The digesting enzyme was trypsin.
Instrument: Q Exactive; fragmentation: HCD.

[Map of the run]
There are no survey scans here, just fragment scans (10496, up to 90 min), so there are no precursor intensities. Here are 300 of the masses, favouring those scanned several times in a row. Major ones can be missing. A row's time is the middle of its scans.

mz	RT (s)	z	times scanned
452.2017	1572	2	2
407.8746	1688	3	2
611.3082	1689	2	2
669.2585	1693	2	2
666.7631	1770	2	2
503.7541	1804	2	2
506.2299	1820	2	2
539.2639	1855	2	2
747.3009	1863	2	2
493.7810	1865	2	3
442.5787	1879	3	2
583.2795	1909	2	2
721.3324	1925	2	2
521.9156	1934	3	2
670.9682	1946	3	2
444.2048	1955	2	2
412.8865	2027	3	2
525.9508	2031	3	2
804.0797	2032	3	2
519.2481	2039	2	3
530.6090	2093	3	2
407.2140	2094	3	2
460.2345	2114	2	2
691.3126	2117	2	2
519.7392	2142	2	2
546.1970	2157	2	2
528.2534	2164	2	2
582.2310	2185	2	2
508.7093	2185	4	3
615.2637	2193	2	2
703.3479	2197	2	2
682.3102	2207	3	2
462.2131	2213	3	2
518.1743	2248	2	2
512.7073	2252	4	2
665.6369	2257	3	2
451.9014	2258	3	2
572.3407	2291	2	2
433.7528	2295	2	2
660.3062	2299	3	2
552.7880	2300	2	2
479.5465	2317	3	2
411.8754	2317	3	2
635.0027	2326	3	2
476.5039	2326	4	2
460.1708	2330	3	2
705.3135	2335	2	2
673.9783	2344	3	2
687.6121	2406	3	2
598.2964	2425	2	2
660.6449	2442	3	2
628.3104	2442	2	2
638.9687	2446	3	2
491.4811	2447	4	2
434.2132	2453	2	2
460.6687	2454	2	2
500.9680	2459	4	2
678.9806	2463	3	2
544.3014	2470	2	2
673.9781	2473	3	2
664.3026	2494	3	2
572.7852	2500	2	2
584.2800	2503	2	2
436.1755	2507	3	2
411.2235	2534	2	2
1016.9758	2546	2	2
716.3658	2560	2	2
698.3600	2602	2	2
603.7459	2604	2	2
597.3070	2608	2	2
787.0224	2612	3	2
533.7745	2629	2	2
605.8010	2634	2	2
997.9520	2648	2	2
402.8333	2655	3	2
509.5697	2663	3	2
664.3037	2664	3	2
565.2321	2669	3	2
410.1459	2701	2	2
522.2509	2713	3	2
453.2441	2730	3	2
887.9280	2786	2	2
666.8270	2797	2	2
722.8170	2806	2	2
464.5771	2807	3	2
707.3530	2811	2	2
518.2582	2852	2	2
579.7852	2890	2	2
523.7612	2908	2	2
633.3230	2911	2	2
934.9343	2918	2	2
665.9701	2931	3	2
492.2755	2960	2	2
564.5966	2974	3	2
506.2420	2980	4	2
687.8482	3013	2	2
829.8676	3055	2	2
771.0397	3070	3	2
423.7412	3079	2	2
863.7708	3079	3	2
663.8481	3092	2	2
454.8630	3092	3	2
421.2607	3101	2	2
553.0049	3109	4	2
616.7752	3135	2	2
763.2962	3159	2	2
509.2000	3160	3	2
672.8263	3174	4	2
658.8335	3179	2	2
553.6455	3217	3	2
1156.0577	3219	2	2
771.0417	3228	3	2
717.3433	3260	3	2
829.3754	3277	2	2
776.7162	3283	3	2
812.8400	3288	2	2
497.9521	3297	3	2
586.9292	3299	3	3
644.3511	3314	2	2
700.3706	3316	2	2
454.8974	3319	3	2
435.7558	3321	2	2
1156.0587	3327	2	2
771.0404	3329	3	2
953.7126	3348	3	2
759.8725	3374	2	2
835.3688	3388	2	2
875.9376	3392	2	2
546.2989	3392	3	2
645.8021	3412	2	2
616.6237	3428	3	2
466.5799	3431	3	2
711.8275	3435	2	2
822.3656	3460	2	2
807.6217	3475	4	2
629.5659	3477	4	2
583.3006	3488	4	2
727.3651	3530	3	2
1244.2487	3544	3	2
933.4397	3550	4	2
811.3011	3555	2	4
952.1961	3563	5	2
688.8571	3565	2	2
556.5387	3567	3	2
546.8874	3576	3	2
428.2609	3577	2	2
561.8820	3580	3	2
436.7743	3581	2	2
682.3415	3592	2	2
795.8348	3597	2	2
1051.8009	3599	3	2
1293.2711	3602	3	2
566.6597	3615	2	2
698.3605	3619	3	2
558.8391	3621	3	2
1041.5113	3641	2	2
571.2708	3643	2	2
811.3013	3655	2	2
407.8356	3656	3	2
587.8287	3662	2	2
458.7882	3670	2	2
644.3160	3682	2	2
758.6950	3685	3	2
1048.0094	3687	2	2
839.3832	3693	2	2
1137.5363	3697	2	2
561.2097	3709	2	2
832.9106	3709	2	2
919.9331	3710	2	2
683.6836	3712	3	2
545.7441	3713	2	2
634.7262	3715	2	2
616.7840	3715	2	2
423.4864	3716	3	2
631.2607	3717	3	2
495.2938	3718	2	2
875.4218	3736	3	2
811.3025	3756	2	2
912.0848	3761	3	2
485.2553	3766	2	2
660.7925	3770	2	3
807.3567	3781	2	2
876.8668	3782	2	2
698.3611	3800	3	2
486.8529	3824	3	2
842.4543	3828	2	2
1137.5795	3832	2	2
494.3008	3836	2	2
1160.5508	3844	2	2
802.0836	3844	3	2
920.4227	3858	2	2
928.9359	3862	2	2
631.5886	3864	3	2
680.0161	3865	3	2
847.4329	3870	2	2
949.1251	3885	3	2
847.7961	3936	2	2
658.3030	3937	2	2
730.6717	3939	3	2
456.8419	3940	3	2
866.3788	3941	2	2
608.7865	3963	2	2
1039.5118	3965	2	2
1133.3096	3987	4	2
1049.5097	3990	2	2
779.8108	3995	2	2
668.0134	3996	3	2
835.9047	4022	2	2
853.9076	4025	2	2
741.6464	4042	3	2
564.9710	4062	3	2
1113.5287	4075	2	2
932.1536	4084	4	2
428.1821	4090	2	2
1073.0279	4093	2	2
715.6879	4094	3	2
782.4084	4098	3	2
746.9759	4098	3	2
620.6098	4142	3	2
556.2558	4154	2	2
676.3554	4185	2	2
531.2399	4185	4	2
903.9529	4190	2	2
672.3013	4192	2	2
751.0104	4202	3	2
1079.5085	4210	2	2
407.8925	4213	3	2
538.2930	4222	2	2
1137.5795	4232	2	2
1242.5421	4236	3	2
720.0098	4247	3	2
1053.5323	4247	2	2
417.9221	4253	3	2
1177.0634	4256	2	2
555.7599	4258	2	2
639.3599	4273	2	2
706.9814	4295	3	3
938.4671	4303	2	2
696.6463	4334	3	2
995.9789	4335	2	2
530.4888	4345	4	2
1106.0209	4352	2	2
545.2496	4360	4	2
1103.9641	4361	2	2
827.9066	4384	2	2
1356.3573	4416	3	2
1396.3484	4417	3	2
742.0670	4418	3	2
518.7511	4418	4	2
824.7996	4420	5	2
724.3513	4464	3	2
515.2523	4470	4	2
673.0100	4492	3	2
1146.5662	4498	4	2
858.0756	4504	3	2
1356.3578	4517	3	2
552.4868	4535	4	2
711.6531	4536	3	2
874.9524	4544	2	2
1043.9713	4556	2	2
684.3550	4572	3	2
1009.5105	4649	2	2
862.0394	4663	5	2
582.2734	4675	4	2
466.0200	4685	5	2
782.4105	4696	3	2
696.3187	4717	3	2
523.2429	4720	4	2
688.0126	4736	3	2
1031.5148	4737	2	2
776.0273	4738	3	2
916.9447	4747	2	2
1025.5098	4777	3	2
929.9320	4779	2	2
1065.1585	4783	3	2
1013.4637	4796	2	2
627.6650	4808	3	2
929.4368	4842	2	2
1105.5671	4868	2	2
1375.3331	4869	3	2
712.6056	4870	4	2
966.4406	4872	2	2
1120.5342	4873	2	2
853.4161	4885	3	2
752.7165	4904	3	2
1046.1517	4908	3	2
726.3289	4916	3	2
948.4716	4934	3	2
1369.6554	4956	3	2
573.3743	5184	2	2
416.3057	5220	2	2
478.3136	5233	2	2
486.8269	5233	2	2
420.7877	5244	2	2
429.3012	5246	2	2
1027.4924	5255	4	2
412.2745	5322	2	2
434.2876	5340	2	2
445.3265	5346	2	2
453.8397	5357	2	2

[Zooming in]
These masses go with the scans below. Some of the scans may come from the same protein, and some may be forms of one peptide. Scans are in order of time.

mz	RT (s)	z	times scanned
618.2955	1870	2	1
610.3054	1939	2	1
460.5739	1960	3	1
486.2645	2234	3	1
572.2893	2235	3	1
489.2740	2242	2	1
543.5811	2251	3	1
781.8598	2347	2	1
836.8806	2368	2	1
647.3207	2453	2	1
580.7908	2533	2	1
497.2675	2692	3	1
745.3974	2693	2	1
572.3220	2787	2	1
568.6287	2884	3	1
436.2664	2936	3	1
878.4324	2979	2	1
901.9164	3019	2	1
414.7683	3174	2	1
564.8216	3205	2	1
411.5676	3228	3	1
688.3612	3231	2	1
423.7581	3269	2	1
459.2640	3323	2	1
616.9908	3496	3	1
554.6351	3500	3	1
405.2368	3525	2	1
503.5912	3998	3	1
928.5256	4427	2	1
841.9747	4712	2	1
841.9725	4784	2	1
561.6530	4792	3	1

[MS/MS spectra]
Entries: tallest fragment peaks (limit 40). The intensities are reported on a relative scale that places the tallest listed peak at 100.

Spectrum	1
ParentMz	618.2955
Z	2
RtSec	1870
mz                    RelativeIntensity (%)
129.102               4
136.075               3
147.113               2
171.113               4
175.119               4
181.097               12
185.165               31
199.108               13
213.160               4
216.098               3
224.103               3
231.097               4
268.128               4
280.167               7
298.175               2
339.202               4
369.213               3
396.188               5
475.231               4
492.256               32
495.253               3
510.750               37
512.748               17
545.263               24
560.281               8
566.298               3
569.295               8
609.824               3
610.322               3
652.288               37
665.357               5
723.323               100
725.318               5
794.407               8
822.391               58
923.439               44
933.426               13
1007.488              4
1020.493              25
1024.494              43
Proposed sequence: AGSPTVAC(cam)PGYR
Estimated probability: 0.99
Fragment matches:
175.119  y1
492.256  y4
652.288  y5
723.323  y6
822.391  y7
923.439  y8
1020.493  y9
510.750  y9^2
216.098  b3
475.231  y4-NH3
545.263  y10-H2O^2
396.188  b5-H2O
495.253  b6-H2O
566.298  b7-H2O
171.113  internal VA
181.097  internal PT-H2O
199.108  internal PT
280.167  internal PTV-H2O
298.175  internal PTV
369.213  internal PTVA
136.075  imm Y

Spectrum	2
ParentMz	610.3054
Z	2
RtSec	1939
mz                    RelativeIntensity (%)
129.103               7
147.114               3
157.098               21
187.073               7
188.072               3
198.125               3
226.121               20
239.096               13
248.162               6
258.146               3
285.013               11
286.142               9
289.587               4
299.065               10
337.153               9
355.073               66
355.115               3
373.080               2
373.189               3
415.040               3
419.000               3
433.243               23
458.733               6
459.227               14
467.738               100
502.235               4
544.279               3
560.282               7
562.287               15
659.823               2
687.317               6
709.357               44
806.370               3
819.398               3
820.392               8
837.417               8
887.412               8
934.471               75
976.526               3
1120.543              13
Proposed sequence: VGEPQFEGQTK
Estimated probability: 0.75
Other candidates: VADPQFEGQTK (confidence 0.10)
The fragments do not clearly separate these candidates.
Fragment matches (top candidate):
147.114  y1
248.162  y2
433.243  y4
562.287  y5
709.357  y6
837.417  y7
934.471  y8
467.738  y8^2
1120.543  y10
157.098  b2
286.142  b3
544.279  y5-H2O
819.398  y7-H2O
820.392  y7-NH3
458.733  y8-H2O^2
459.227  y8-NH3^2
129.103  a2
258.146  a3
187.073  internal GE
198.125  internal PQ-CO
226.121  internal PQ
373.189  internal PQF
502.235  internal EPQF
687.317  internal PQFEGQ

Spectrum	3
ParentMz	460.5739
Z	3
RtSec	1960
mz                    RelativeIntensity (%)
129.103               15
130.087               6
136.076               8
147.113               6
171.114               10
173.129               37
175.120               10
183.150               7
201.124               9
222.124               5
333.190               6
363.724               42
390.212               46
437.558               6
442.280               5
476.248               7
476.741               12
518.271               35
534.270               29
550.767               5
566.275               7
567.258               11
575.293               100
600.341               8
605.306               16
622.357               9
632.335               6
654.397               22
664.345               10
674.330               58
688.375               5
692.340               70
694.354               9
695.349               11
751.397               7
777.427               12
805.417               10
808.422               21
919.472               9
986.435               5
Proposed sequence: RYVDASLGGAGTGR
Estimated probability: 0.99
Fragment matches:
175.120  y1
333.190  y3
390.212  y4
518.271  y6
575.293  y7
688.375  y8
534.270  b4
605.306  b5
692.340  b6
805.417  b7
919.472  b9
222.124  y5-H2O^2
674.330  b6-H2O
566.275  b12-NH3^2
664.345  a6
777.427  a7
171.114  internal LG
173.129  internal SL-CO
201.124  internal SL
136.076  imm Y

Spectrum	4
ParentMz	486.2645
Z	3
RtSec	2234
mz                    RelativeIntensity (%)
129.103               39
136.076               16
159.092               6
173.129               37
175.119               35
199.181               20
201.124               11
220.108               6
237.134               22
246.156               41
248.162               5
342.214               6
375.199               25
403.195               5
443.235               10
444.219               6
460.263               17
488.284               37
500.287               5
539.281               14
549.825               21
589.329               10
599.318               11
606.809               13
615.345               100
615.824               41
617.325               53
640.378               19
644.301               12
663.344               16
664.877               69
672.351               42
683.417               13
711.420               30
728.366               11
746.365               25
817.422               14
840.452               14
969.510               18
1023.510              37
Proposed sequence: IIREQAEELEAR
Estimated probability: 0.99
Fragment matches:
175.119  y1
246.156  y2
375.199  y3
488.284  y4
617.325  y5
746.365  y6
672.351  y11^2
640.378  b5
711.420  b6
840.452  b7
969.510  b8
599.318  y5-H2O
606.809  y10-H2O^2
663.344  y11-H2O^2
199.181  a2
683.417  a6

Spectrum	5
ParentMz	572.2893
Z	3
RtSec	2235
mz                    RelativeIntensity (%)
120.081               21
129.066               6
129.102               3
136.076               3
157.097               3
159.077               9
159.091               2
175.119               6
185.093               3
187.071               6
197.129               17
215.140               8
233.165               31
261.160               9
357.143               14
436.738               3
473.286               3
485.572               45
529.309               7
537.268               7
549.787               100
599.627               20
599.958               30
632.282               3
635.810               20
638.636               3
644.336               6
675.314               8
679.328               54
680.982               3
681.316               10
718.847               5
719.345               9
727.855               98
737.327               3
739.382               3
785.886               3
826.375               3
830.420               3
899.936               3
Proposed sequence: FLPSGDPERNEVQAR
Estimated probability: 0.98
Fragment matches:
175.119  y1
473.286  y4
436.738  y7^2
549.787  y9^2
635.810  y11^2
679.328  y12^2
727.855  y13^2
485.572  y13^3
261.160  b2
718.847  y13-H2O^2
719.345  y13-NH3^2
233.165  a2
157.097  internal PS-CO
185.093  internal PS
357.143  internal PSGD
120.081  imm F

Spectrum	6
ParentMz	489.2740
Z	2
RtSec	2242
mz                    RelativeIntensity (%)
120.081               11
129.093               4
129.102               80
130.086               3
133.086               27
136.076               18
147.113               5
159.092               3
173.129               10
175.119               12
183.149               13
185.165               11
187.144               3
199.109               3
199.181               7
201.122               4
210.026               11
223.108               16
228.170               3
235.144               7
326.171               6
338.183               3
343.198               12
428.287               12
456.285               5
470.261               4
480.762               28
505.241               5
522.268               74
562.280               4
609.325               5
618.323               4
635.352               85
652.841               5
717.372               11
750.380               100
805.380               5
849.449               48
Proposed sequence: KVDIPSYR
Estimated probability: 0.99
Fragment matches:
175.119  y1
338.183  y2
522.268  y4
635.352  y5
750.380  y6
849.449  y7
228.170  b2
343.198  b3
456.285  b4
505.241  y4-NH3
618.323  y5-NH3
326.171  b3-NH3
428.287  a4
480.762  p-NH3^2
136.076  imm Y

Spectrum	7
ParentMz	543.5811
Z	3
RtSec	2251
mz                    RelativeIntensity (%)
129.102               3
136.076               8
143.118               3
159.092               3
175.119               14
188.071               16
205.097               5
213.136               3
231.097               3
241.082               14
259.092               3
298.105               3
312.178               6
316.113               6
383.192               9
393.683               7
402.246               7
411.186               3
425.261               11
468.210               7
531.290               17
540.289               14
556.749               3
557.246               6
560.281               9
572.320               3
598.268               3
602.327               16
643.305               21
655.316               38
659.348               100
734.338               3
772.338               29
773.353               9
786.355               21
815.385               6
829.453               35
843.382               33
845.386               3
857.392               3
Proposed sequence: LREEDEAMDDLHR
Estimated probability: 0.99
Fragment matches:
175.119  y1
312.178  y2
425.261  y3
213.136  y3^2
540.289  y4
655.316  y5
786.355  y6
393.683  y6^2
857.392  y7
643.305  b5
843.382  b7
815.385  a7
Probably mixed in: EEGLGAENLR/2 at m/z 544.27, with b2 259.092, b3 316.113, y3 402.246, y4 531.290, y5 602.327, y6 659.348, y8 829.453

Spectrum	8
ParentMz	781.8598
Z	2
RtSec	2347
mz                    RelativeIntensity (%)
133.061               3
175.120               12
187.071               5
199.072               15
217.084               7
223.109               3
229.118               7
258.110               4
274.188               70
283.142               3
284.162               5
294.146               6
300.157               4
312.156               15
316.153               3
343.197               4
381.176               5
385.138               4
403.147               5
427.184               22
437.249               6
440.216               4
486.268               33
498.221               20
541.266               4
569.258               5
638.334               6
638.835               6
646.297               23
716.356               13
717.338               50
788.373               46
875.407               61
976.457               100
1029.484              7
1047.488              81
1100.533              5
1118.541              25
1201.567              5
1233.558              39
Proposed sequence: ESIDAATSAAC(cam)PDVR
Estimated probability: 0.99
Fragment matches:
175.120  y1
274.188  y2
486.268  y4
646.297  y5
717.338  y6
788.373  y7
875.407  y8
976.457  y9
1047.488  y10
1118.541  y11
1233.558  y12
217.084  b2
1029.484  y10-H2O
1100.533  y11-H2O
199.072  b2-H2O
312.156  b3-H2O
427.184  b4-H2O
498.221  b5-H2O
569.258  b6-H2O
187.071  internal DA
229.118  internal ID
258.110  internal DAA
300.157  internal IDA
316.153  internal SID

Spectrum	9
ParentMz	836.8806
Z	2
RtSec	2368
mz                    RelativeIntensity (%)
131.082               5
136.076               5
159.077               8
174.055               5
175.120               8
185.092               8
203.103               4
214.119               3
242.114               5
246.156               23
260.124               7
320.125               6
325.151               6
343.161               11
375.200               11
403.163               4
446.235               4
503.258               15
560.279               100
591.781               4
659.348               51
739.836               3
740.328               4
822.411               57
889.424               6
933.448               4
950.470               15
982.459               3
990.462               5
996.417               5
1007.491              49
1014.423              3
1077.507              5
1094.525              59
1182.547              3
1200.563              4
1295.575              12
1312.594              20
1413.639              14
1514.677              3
Proposed sequence: KAGTM(diox)SDQYVAAQDR
Estimated probability: 0.40
Fragment matches:
175.120  y1
560.279  y5
659.348  y6
822.411  y7
950.470  y8
1014.423  b9
933.448  y8-NH3
996.417  b9-H2O
131.082  internal GT-CO
159.077  internal GT
136.076  imm Y

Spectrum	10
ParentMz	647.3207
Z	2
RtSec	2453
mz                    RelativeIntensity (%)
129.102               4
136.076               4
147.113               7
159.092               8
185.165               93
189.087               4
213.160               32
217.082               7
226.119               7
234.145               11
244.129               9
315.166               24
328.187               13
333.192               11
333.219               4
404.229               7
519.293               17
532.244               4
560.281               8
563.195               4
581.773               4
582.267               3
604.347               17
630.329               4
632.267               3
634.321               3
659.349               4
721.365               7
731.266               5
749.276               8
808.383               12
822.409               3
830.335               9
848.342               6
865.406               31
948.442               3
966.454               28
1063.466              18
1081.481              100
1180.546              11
Proposed sequence: IVDTGSSDWVSK
Estimated probability: 0.99
Fragment matches:
147.113  y1
234.145  y2
519.293  y4
634.321  y5
808.383  y7
865.406  y8
966.454  y9
1081.481  y10
1180.546  y11
213.160  b2
328.187  b3
129.102  y1-H2O
948.442  y9-H2O
1063.466  y10-H2O
532.244  y10-H2O^2
581.773  y11-H2O^2
582.267  y11-NH3^2
185.165  a2
189.087  internal DT-CO
217.082  internal DT
159.092  imm W

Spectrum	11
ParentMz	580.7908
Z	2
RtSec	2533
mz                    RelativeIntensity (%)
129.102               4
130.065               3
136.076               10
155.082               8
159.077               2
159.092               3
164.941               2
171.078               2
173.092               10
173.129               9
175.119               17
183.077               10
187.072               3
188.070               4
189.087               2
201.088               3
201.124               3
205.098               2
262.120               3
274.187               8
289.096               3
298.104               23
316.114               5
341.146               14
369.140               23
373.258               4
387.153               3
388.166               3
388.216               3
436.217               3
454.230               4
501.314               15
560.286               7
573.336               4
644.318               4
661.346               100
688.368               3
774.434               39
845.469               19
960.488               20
Proposed sequence: EADAIC(cam)QVVR
Estimated probability: 0.99
Fragment matches:
175.119  y1
274.187  y2
373.258  y3
501.314  y4
661.346  y5
774.434  y6
845.469  y7
960.488  y8
201.088  b2
316.114  b3
387.153  b4
644.318  y5-NH3
183.077  b2-H2O
298.104  b3-H2O
369.140  b4-H2O
173.092  a2
159.077  internal AD-CO
187.072  internal AD
289.096  internal C(cam)Q
388.166  internal C(cam)QV

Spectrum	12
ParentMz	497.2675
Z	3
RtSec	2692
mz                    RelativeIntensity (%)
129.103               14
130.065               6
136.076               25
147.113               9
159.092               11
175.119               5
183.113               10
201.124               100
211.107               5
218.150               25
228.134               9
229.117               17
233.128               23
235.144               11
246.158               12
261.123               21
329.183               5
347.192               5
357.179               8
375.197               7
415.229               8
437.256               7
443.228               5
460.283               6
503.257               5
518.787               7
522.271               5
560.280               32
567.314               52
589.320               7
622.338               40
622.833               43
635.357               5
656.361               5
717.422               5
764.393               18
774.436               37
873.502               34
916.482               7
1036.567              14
Proposed sequence: DLQPYVGKEIEAK
Estimated probability: 0.99
Fragment matches:
147.113  y1
218.150  y2
347.192  y3
589.320  y5
717.422  y6
774.436  y7
873.502  y8
437.256  y8^2
1036.567  y9
518.787  y9^2
567.314  y10^2
229.117  b2
357.179  b3
129.103  y1-H2O
622.338  y11-H2O^2
622.833  y11-NH3^2
211.107  b2-H2O
201.124  a2
329.183  a3
233.128  internal PY-CO
261.123  internal PY
136.076  imm Y

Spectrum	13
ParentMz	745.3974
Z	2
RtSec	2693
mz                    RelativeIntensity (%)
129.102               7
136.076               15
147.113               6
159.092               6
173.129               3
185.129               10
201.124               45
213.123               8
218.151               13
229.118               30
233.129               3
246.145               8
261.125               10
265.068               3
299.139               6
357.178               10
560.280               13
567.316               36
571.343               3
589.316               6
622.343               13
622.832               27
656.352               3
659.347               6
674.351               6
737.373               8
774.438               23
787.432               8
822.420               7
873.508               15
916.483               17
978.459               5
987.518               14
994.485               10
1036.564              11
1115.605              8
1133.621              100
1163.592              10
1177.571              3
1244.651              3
Same neutral mass as scan 12, in a different charge state and at about the same time. Shared peaks include that scan's b3, y1, y2, y5, y7, y8, y9 and y10^2.
Proposed sequence: DLQPYVGKEIEAK
Estimated probability: 0.99
Fragment matches:
147.113  y1
218.151  y2
589.316  y5
774.438  y7
873.508  y8
1036.564  y9
1133.621  y10
567.316  y10^2
229.118  b2
357.178  b3
129.102  y1-H2O
1115.605  y10-H2O
1244.651  y11-NH3
622.343  y11-H2O^2
622.832  y11-NH3^2
201.124  a2
233.129  internal PY-CO
261.125  internal PY
674.351  internal PYVGKE
136.076  imm Y

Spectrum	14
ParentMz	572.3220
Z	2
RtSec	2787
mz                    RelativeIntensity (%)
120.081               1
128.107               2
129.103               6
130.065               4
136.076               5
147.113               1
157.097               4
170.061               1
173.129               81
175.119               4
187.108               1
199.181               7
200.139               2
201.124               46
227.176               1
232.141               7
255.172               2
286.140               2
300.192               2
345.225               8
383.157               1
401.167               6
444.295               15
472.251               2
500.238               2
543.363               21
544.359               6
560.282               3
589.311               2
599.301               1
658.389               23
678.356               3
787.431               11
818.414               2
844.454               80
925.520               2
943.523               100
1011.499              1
Proposed sequence: TVVGEDVVIGR
Estimated probability: 0.99
Fragment matches:
175.119  y1
232.141  y2
345.225  y3
444.295  y4
543.363  y5
658.389  y6
787.431  y7
844.454  y8
943.523  y9
201.124  b2
300.192  b3
925.520  y9-H2O
173.129  a2
129.103  internal VG-CO
157.097  internal VG
286.140  internal VGE
401.167  internal VGED

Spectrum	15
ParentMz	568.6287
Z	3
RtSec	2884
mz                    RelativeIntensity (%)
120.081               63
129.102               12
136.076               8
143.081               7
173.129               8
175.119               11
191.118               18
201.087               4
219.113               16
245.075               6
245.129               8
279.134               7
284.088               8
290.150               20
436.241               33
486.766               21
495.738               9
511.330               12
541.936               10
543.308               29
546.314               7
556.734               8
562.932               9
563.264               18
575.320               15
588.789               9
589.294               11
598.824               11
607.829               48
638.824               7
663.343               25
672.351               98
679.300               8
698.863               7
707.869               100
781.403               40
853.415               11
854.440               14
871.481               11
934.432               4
Proposed sequence: AAFAEEITPVETGGRR
Estimated probability: 0.99
Fragment matches:
175.119  y1
546.314  y5
871.481  y8
436.241  y8^2
486.766  y9^2
543.308  y10^2
607.829  y11^2
672.351  y12^2
707.869  y13^2
781.403  y14^2
143.081  b2
290.150  b3
598.824  y11-H2O^2
663.343  y12-H2O^2
698.863  y13-H2O^2
191.118  internal AF-CO
201.087  internal AE
219.113  internal AF
120.081  imm F

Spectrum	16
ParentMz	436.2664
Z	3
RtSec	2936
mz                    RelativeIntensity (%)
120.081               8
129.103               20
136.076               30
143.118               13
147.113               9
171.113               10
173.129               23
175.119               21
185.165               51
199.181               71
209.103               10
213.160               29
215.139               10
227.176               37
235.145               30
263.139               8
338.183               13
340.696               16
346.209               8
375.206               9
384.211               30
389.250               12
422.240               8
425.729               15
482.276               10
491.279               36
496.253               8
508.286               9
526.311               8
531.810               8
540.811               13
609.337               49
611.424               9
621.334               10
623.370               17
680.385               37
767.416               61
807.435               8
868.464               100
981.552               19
Proposed sequence: ILVLTSGPHTIR
Estimated probability: 0.99
Fragment matches:
175.119  y1
389.250  y3
526.311  y4
680.385  y6
340.696  y6^2
767.416  y7
384.211  y7^2
868.464  y8
981.552  y9
491.279  y9^2
540.811  y10^2
227.176  b2
375.206  y7-H2O^2
425.729  y8-H2O^2
482.276  y9-H2O^2
531.810  y10-H2O^2
199.181  a2
185.165  internal LV-CO
213.160  internal LV
215.139  internal LT

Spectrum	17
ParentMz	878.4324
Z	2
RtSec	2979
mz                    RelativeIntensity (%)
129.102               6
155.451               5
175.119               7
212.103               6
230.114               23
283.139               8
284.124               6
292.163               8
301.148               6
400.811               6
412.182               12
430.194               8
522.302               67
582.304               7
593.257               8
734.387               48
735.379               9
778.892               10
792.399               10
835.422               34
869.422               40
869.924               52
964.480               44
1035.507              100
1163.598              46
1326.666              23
Proposed sequence: EATQYKAETPDFSIR
Estimated probability: 0.99
Fragment matches:
175.119  y1
522.302  y4
734.387  y6
835.422  y7
964.480  y8
1035.507  y9
1163.598  y10
582.304  y10^2
1326.666  y11
430.194  b4
593.257  b5
792.399  b7
284.124  b3-H2O
412.182  b4-H2O
869.422  p-H2O^2
869.924  p-NH3^2
212.103  internal TQ-H2O
230.114  internal TQ
283.139  internal ATQ-H2O
292.163  internal YK
301.148  internal ATQ

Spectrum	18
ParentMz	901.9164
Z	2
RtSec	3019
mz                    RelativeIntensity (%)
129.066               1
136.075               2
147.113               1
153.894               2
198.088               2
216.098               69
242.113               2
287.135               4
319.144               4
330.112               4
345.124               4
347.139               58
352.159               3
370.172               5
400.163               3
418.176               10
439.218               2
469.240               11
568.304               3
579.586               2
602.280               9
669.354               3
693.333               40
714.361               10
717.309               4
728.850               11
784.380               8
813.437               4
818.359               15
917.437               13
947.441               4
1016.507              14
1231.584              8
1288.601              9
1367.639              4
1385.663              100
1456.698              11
Proposed sequence: TNMAPGSQVVTDYYEK
Estimated probability: 0.99
Fragment matches:
147.113  y1
439.218  y3
602.280  y4
717.309  y5
818.359  y6
1231.584  y10
1288.601  y11
1385.663  y12
693.333  y12^2
1456.698  y13
728.850  y13^2
216.098  b2
347.139  b3
418.176  b4
1367.639  y12-H2O
198.088  b2-H2O
330.112  b3-NH3
400.163  b4-H2O
319.144  a3
242.113  internal PGS
370.172  internal PGSQ
469.240  internal PGSQV
136.075  imm Y

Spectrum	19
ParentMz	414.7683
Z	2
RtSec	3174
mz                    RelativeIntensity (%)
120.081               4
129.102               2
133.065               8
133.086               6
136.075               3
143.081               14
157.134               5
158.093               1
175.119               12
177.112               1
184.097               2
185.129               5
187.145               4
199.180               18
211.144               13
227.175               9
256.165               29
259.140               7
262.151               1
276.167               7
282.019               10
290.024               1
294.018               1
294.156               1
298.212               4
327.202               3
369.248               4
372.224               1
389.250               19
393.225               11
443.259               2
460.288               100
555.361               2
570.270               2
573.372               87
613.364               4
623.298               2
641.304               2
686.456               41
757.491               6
Proposed sequence: AALLALTR
Estimated probability: 0.99
Fragment matches:
175.119  y1
276.167  y2
389.250  y3
460.288  y4
573.372  y5
686.456  y6
757.491  y7
143.081  b2
256.165  b3
369.248  b4
158.093  y1-NH3
259.140  y2-NH3
372.224  y3-NH3
443.259  y4-NH3
555.361  y5-H2O
157.134  internal AL-CO
185.129  internal AL
199.180  internal LL-CO
227.175  internal LL
298.212  internal ALL

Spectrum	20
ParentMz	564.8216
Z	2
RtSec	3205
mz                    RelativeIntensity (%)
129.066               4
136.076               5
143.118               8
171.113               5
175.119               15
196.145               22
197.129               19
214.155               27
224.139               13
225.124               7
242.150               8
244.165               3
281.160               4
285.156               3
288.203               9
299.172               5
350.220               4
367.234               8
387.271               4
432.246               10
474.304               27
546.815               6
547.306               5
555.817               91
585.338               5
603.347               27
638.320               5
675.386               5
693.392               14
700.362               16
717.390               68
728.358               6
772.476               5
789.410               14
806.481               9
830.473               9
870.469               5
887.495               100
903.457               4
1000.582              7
Proposed sequence: QLGLNESVLR
Estimated probability: 0.99
Fragment matches:
175.119  y1
288.203  y2
387.271  y3
474.304  y4
603.347  y5
717.390  y6
830.473  y7
887.495  y8
1000.582  y9
242.150  b2
299.172  b3
585.338  y5-H2O
700.362  y6-NH3
870.469  y8-NH3
224.139  b2-H2O
225.124  b2-NH3
281.160  b3-H2O
638.320  b6-NH3
214.155  a2
555.817  p-H2O^2
143.118  internal LG-CO
171.113  internal LG
285.156  internal GLN

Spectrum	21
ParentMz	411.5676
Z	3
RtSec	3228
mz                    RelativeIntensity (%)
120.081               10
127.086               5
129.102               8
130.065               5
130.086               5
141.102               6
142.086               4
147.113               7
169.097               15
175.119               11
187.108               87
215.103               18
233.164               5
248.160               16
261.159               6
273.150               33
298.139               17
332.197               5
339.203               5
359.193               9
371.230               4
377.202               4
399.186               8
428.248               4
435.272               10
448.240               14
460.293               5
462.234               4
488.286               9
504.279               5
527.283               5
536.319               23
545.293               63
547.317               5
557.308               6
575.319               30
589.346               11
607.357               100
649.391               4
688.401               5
Proposed sequence: DKLFALPAETK
Estimated probability: 0.99
Fragment matches:
147.113  y1
248.160  y2
377.202  y3
448.240  y4
545.293  y5
273.150  y5^2
504.279  b4
575.319  b5
688.401  b6
129.102  y1-H2O
130.086  y1-NH3
359.193  y3-H2O
527.283  y5-H2O
339.203  b3-H2O
557.308  b5-H2O
298.139  internal PAE
332.197  internal LFA
399.186  internal PAET
460.293  internal KLFA
120.081  imm F

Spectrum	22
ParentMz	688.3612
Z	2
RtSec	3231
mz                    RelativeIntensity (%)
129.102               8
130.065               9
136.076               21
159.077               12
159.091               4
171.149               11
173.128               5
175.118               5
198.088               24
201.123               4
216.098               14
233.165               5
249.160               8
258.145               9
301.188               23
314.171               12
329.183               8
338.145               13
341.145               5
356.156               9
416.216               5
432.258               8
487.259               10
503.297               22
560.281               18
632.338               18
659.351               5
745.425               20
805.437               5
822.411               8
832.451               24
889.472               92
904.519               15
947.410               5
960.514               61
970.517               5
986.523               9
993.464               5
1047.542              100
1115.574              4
Proposed sequence: ASGLSAGSLEAGLSR
Estimated probability: 0.99
Fragment matches:
175.118  y1
432.258  y4
503.297  y5
632.338  y6
745.425  y7
832.451  y8
889.472  y9
960.514  y10
1047.542  y11
159.077  b2
216.098  b3
329.183  b4
416.216  b5
487.259  b6
198.088  b3-H2O
301.188  a4
173.128  internal LS-CO
201.123  internal LS
258.145  internal SGL
314.171  internal LEA

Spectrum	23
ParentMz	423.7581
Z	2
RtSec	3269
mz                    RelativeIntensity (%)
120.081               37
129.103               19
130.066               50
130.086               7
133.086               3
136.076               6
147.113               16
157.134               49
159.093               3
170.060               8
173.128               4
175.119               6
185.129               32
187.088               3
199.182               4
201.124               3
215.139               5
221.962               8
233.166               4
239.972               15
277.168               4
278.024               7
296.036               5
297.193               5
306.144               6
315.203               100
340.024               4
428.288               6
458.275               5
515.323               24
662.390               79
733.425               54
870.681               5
Proposed sequence: IAFSLPAK
Estimated probability: 0.99
Fragment matches:
147.113  y1
315.203  y3
428.288  y4
515.323  y5
662.390  y6
733.425  y7
185.129  b2
129.103  y1-H2O
130.086  y1-NH3
201.124  y2-NH3
297.193  y3-H2O
157.134  a2
306.144  internal AFS
120.081  imm F

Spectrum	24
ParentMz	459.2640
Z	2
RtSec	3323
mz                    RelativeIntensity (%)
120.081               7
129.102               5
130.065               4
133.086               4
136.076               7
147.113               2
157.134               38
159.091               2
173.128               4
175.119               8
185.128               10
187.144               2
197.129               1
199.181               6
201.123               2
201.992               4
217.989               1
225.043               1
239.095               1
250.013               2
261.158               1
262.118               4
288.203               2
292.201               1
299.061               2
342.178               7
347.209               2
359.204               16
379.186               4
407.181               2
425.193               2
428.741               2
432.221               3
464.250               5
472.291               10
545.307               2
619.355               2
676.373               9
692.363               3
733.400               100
Proposed sequence: ALGGFLPSR
Estimated probability: 0.99
Fragment matches:
175.119  y1
359.204  y3
472.291  y4
619.355  y5
676.373  y6
733.400  y7
185.128  b2
342.178  y3-NH3
157.134  a2
261.158  internal FL
262.118  internal GGF
120.081  imm F

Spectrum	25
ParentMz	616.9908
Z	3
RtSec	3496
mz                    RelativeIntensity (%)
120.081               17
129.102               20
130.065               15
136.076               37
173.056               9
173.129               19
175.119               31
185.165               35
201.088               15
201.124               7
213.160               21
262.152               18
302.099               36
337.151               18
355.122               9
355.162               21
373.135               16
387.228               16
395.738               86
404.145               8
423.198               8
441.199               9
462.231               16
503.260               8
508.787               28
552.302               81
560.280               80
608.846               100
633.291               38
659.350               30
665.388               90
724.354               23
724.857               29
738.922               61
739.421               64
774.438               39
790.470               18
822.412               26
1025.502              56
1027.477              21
Proposed sequence: DGEAFLLSPEPPAPPRR
Estimated probability: 0.99
Fragment matches:
175.119  y1
790.470  y7
395.738  y7^2
508.787  y9^2
552.302  y10^2
608.846  y11^2
665.388  y12^2
738.922  y13^2
774.438  y14^2
173.056  b2
302.099  b3
373.135  b4
633.291  b6
387.228  y7-NH3^2
355.122  b4-H2O
173.129  internal LS-CO
201.088  internal EA
201.124  internal LS
120.081  imm F
739.421  y13^2 iso1

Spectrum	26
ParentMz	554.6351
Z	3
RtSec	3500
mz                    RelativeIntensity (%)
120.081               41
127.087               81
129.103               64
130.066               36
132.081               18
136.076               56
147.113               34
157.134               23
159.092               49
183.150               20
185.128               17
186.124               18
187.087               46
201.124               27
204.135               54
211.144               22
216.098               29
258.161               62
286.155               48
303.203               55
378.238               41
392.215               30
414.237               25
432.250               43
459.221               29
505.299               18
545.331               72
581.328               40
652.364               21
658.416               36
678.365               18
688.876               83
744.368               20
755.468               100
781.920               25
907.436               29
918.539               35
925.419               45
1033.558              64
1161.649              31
Proposed sequence: VWSQKDYPLIEVGK
Estimated probability: 0.99
Fragment matches:
147.113  y1
204.135  y2
303.203  y3
432.250  y4
545.331  y5
658.416  y6
755.468  y7
378.238  y7^2
918.539  y8
1033.558  y9
1161.649  y10
581.328  y10^2
688.876  y12^2
781.920  y13^2
286.155  b2
744.368  b6
907.436  b7
129.103  y1-H2O
186.124  y2-H2O
414.237  y4-H2O
258.161  a2
183.150  internal PL-CO
211.144  internal PL
216.098  internal SQ
459.221  internal SQKD
136.076  imm Y
159.092  imm W

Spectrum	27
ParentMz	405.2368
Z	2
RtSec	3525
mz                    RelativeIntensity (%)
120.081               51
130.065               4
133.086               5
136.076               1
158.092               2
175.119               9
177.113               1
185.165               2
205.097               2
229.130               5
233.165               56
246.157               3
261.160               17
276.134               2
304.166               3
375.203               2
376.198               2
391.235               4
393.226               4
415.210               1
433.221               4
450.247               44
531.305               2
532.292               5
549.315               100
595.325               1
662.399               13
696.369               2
Proposed sequence: FLVGFAR
Estimated probability: 0.99
Fragment matches:
175.119  y1
246.157  y2
393.226  y3
450.247  y4
549.315  y5
662.399  y6
261.160  b2
158.092  y1-NH3
229.130  y2-NH3
376.198  y3-NH3
433.221  y4-NH3
532.292  y5-NH3
233.165  a2
205.097  internal GF
276.134  internal GFA
304.166  internal VGF
375.203  internal VGFA
120.081  imm F

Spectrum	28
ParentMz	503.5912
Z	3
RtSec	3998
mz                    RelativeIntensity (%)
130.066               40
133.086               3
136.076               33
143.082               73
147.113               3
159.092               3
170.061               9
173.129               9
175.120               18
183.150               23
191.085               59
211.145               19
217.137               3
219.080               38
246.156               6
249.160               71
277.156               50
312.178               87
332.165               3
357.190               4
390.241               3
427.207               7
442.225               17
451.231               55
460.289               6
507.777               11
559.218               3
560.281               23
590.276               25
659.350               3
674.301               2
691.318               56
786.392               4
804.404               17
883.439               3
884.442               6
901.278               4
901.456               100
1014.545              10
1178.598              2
Proposed sequence: SMIYLPLTYDHR
Estimated probability: 0.99
Fragment matches:
175.120  y1
312.178  y2
427.207  y3
590.276  y4
691.318  y5
804.404  y6
901.456  y7
451.231  y7^2
1014.545  y8
507.777  y8^2
219.080  b2
332.165  b3
674.301  y5-NH3
786.392  y6-H2O
883.439  y7-H2O
442.225  y7-H2O^2
191.085  a2
183.150  internal LP-CO
211.145  internal LP
249.160  internal IY-CO
277.156  internal IY
390.241  internal IYL
136.076  imm Y

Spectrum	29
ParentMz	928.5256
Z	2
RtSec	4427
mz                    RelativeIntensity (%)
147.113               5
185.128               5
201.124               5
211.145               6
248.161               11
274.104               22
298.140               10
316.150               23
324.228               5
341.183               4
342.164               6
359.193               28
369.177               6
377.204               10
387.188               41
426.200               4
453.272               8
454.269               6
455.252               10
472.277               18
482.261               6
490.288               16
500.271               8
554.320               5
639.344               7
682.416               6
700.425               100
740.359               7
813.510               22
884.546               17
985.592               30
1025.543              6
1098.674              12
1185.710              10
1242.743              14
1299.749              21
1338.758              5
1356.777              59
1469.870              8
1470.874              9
Proposed sequence: LSDALGGGSLTALPIIETK
Estimated probability: 0.99
Fragment matches:
147.113  y1
248.161  y2
377.204  y3
490.288  y4
700.425  y6
813.510  y7
884.546  y8
985.592  y9
1098.674  y10
1185.710  y11
1242.743  y12
1299.749  y13
1356.777  y14
1469.870  y15
201.124  b2
316.150  b3
387.188  b4
500.271  b5
359.193  y3-H2O
472.277  y4-H2O
682.416  y6-H2O
1338.758  y14-H2O
298.140  b3-H2O
369.177  b4-H2O
482.261  b5-H2O
740.359  b9-H2O
185.128  internal AL
211.145  internal LP
274.104  internal SDA
324.228  internal LPI
453.272  internal PIIE
554.320  internal PIIET
1470.874  y15 iso1

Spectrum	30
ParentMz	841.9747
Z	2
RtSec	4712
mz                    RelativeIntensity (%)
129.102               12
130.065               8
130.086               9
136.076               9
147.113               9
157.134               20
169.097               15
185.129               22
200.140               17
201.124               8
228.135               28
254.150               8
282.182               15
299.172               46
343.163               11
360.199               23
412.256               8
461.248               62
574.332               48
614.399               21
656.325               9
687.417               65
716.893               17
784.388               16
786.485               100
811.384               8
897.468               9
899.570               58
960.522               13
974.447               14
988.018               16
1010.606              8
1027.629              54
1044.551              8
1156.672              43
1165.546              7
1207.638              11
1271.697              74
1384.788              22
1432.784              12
Proposed sequence: ALNLDEQIVLITGGAR
Estimated probability: 0.99
Fragment matches:
360.199  y4
461.248  y5
574.332  y6
687.417  y7
786.485  y8
899.570  y9
1027.629  y10
1156.672  y11
1271.697  y12
1384.788  y13
185.129  b2
299.172  b3
412.256  b4
656.325  b6
784.388  b7
897.468  b8
1010.606  y10-NH3
157.134  a2
200.140  internal LN-CO
228.135  internal LN
343.163  internal NLD

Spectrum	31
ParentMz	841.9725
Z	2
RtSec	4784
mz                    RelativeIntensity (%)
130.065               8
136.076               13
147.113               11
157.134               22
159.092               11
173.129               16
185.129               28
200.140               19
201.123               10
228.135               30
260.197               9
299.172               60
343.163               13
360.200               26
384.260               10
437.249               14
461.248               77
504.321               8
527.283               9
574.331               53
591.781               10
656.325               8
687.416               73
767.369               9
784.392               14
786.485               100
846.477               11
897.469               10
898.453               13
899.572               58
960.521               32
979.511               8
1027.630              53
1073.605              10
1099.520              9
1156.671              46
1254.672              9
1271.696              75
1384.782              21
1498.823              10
Same precursor as scan 30. Shared peaks include that scan's y6, y7, y8, y9, y10, y11, y12 and y13.
Proposed sequence: ALNLDEQIVLITGGAR
Estimated probability: 0.99
Fragment matches:
360.200  y4
461.248  y5
574.331  y6
687.416  y7
786.485  y8
899.572  y9
1027.630  y10
1156.671  y11
1271.696  y12
1384.782  y13
1498.823  y14
185.129  b2
299.172  b3
527.283  b5
656.325  b6
784.392  b7
897.469  b8
1254.672  y12-NH3
979.511  b9-NH3
157.134  a2
200.140  internal LN-CO
228.135  internal LN
343.163  internal NLD

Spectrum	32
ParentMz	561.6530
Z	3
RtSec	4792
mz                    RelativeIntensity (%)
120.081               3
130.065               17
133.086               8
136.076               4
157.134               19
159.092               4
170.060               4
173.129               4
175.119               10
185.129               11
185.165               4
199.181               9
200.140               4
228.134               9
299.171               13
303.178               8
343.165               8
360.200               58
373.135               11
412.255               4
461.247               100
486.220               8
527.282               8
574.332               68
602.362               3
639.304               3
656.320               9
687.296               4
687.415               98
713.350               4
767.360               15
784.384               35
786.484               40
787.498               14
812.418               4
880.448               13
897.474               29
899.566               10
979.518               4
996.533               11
Same neutral mass as scan 30, at another charge. Shared peaks include that scan's b7, b8, y4, y5, y6, y7, y8 and y9.
Proposed sequence: ALNLDEQIVLITGGAR
Estimated probability: 0.99
Fragment matches:
175.119  y1
303.178  y3
360.200  y4
461.247  y5
574.332  y6
687.415  y7
786.484  y8
899.566  y9
185.129  b2
299.171  b3
412.255  b4
527.282  b5
656.320  b6
784.384  b7
897.474  b8
996.533  b9
639.304  b6-NH3
767.360  b7-NH3
880.448  b8-NH3
979.518  b9-NH3
157.134  a2
200.140  internal LN-CO
228.134  internal LN
373.135  internal DEQ
486.220  internal LDEQ

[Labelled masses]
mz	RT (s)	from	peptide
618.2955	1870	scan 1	AGSPTVAC(cam)PGYR
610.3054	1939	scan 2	VGEPQFEGQTK (uncertain)
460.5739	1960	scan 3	RYVDASLGGAGTGR
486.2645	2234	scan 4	IIREQAEELEAR
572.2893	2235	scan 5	FLPSGDPERNEVQAR
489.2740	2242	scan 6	KVDIPSYR
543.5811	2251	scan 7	LREEDEAMDDLHR
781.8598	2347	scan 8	ESIDAATSAAC(cam)PDVR
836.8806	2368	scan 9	KAGTM(diox)SDQYVAAQDR (only a guess)
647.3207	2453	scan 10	IVDTGSSDWVSK
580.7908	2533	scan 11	EADAIC(cam)QVVR
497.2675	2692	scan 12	DLQPYVGKEIEAK
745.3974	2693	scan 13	DLQPYVGKEIEAK
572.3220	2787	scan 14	TVVGEDVVIGR
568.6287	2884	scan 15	AAFAEEITPVETGGRR
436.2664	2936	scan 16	ILVLTSGPHTIR
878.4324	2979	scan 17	EATQYKAETPDFSIR
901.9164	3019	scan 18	TNMAPGSQVVTDYYEK
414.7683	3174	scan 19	AALLALTR
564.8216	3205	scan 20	QLGLNESVLR
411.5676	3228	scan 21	DKLFALPAETK
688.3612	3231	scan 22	ASGLSAGSLEAGLSR
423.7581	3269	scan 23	IAFSLPAK
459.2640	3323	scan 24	ALGGFLPSR
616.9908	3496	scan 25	DGEAFLLSPEPPAPPRR
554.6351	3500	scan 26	VWSQKDYPLIEVGK
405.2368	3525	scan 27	FLVGFAR
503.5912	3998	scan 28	SMIYLPLTYDHR
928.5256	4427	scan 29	LSDALGGGSLTALPIIETK
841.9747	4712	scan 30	ALNLDEQIVLITGGAR
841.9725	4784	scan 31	ALNLDEQIVLITGGAR
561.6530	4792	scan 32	ALNLDEQIVLITGGAR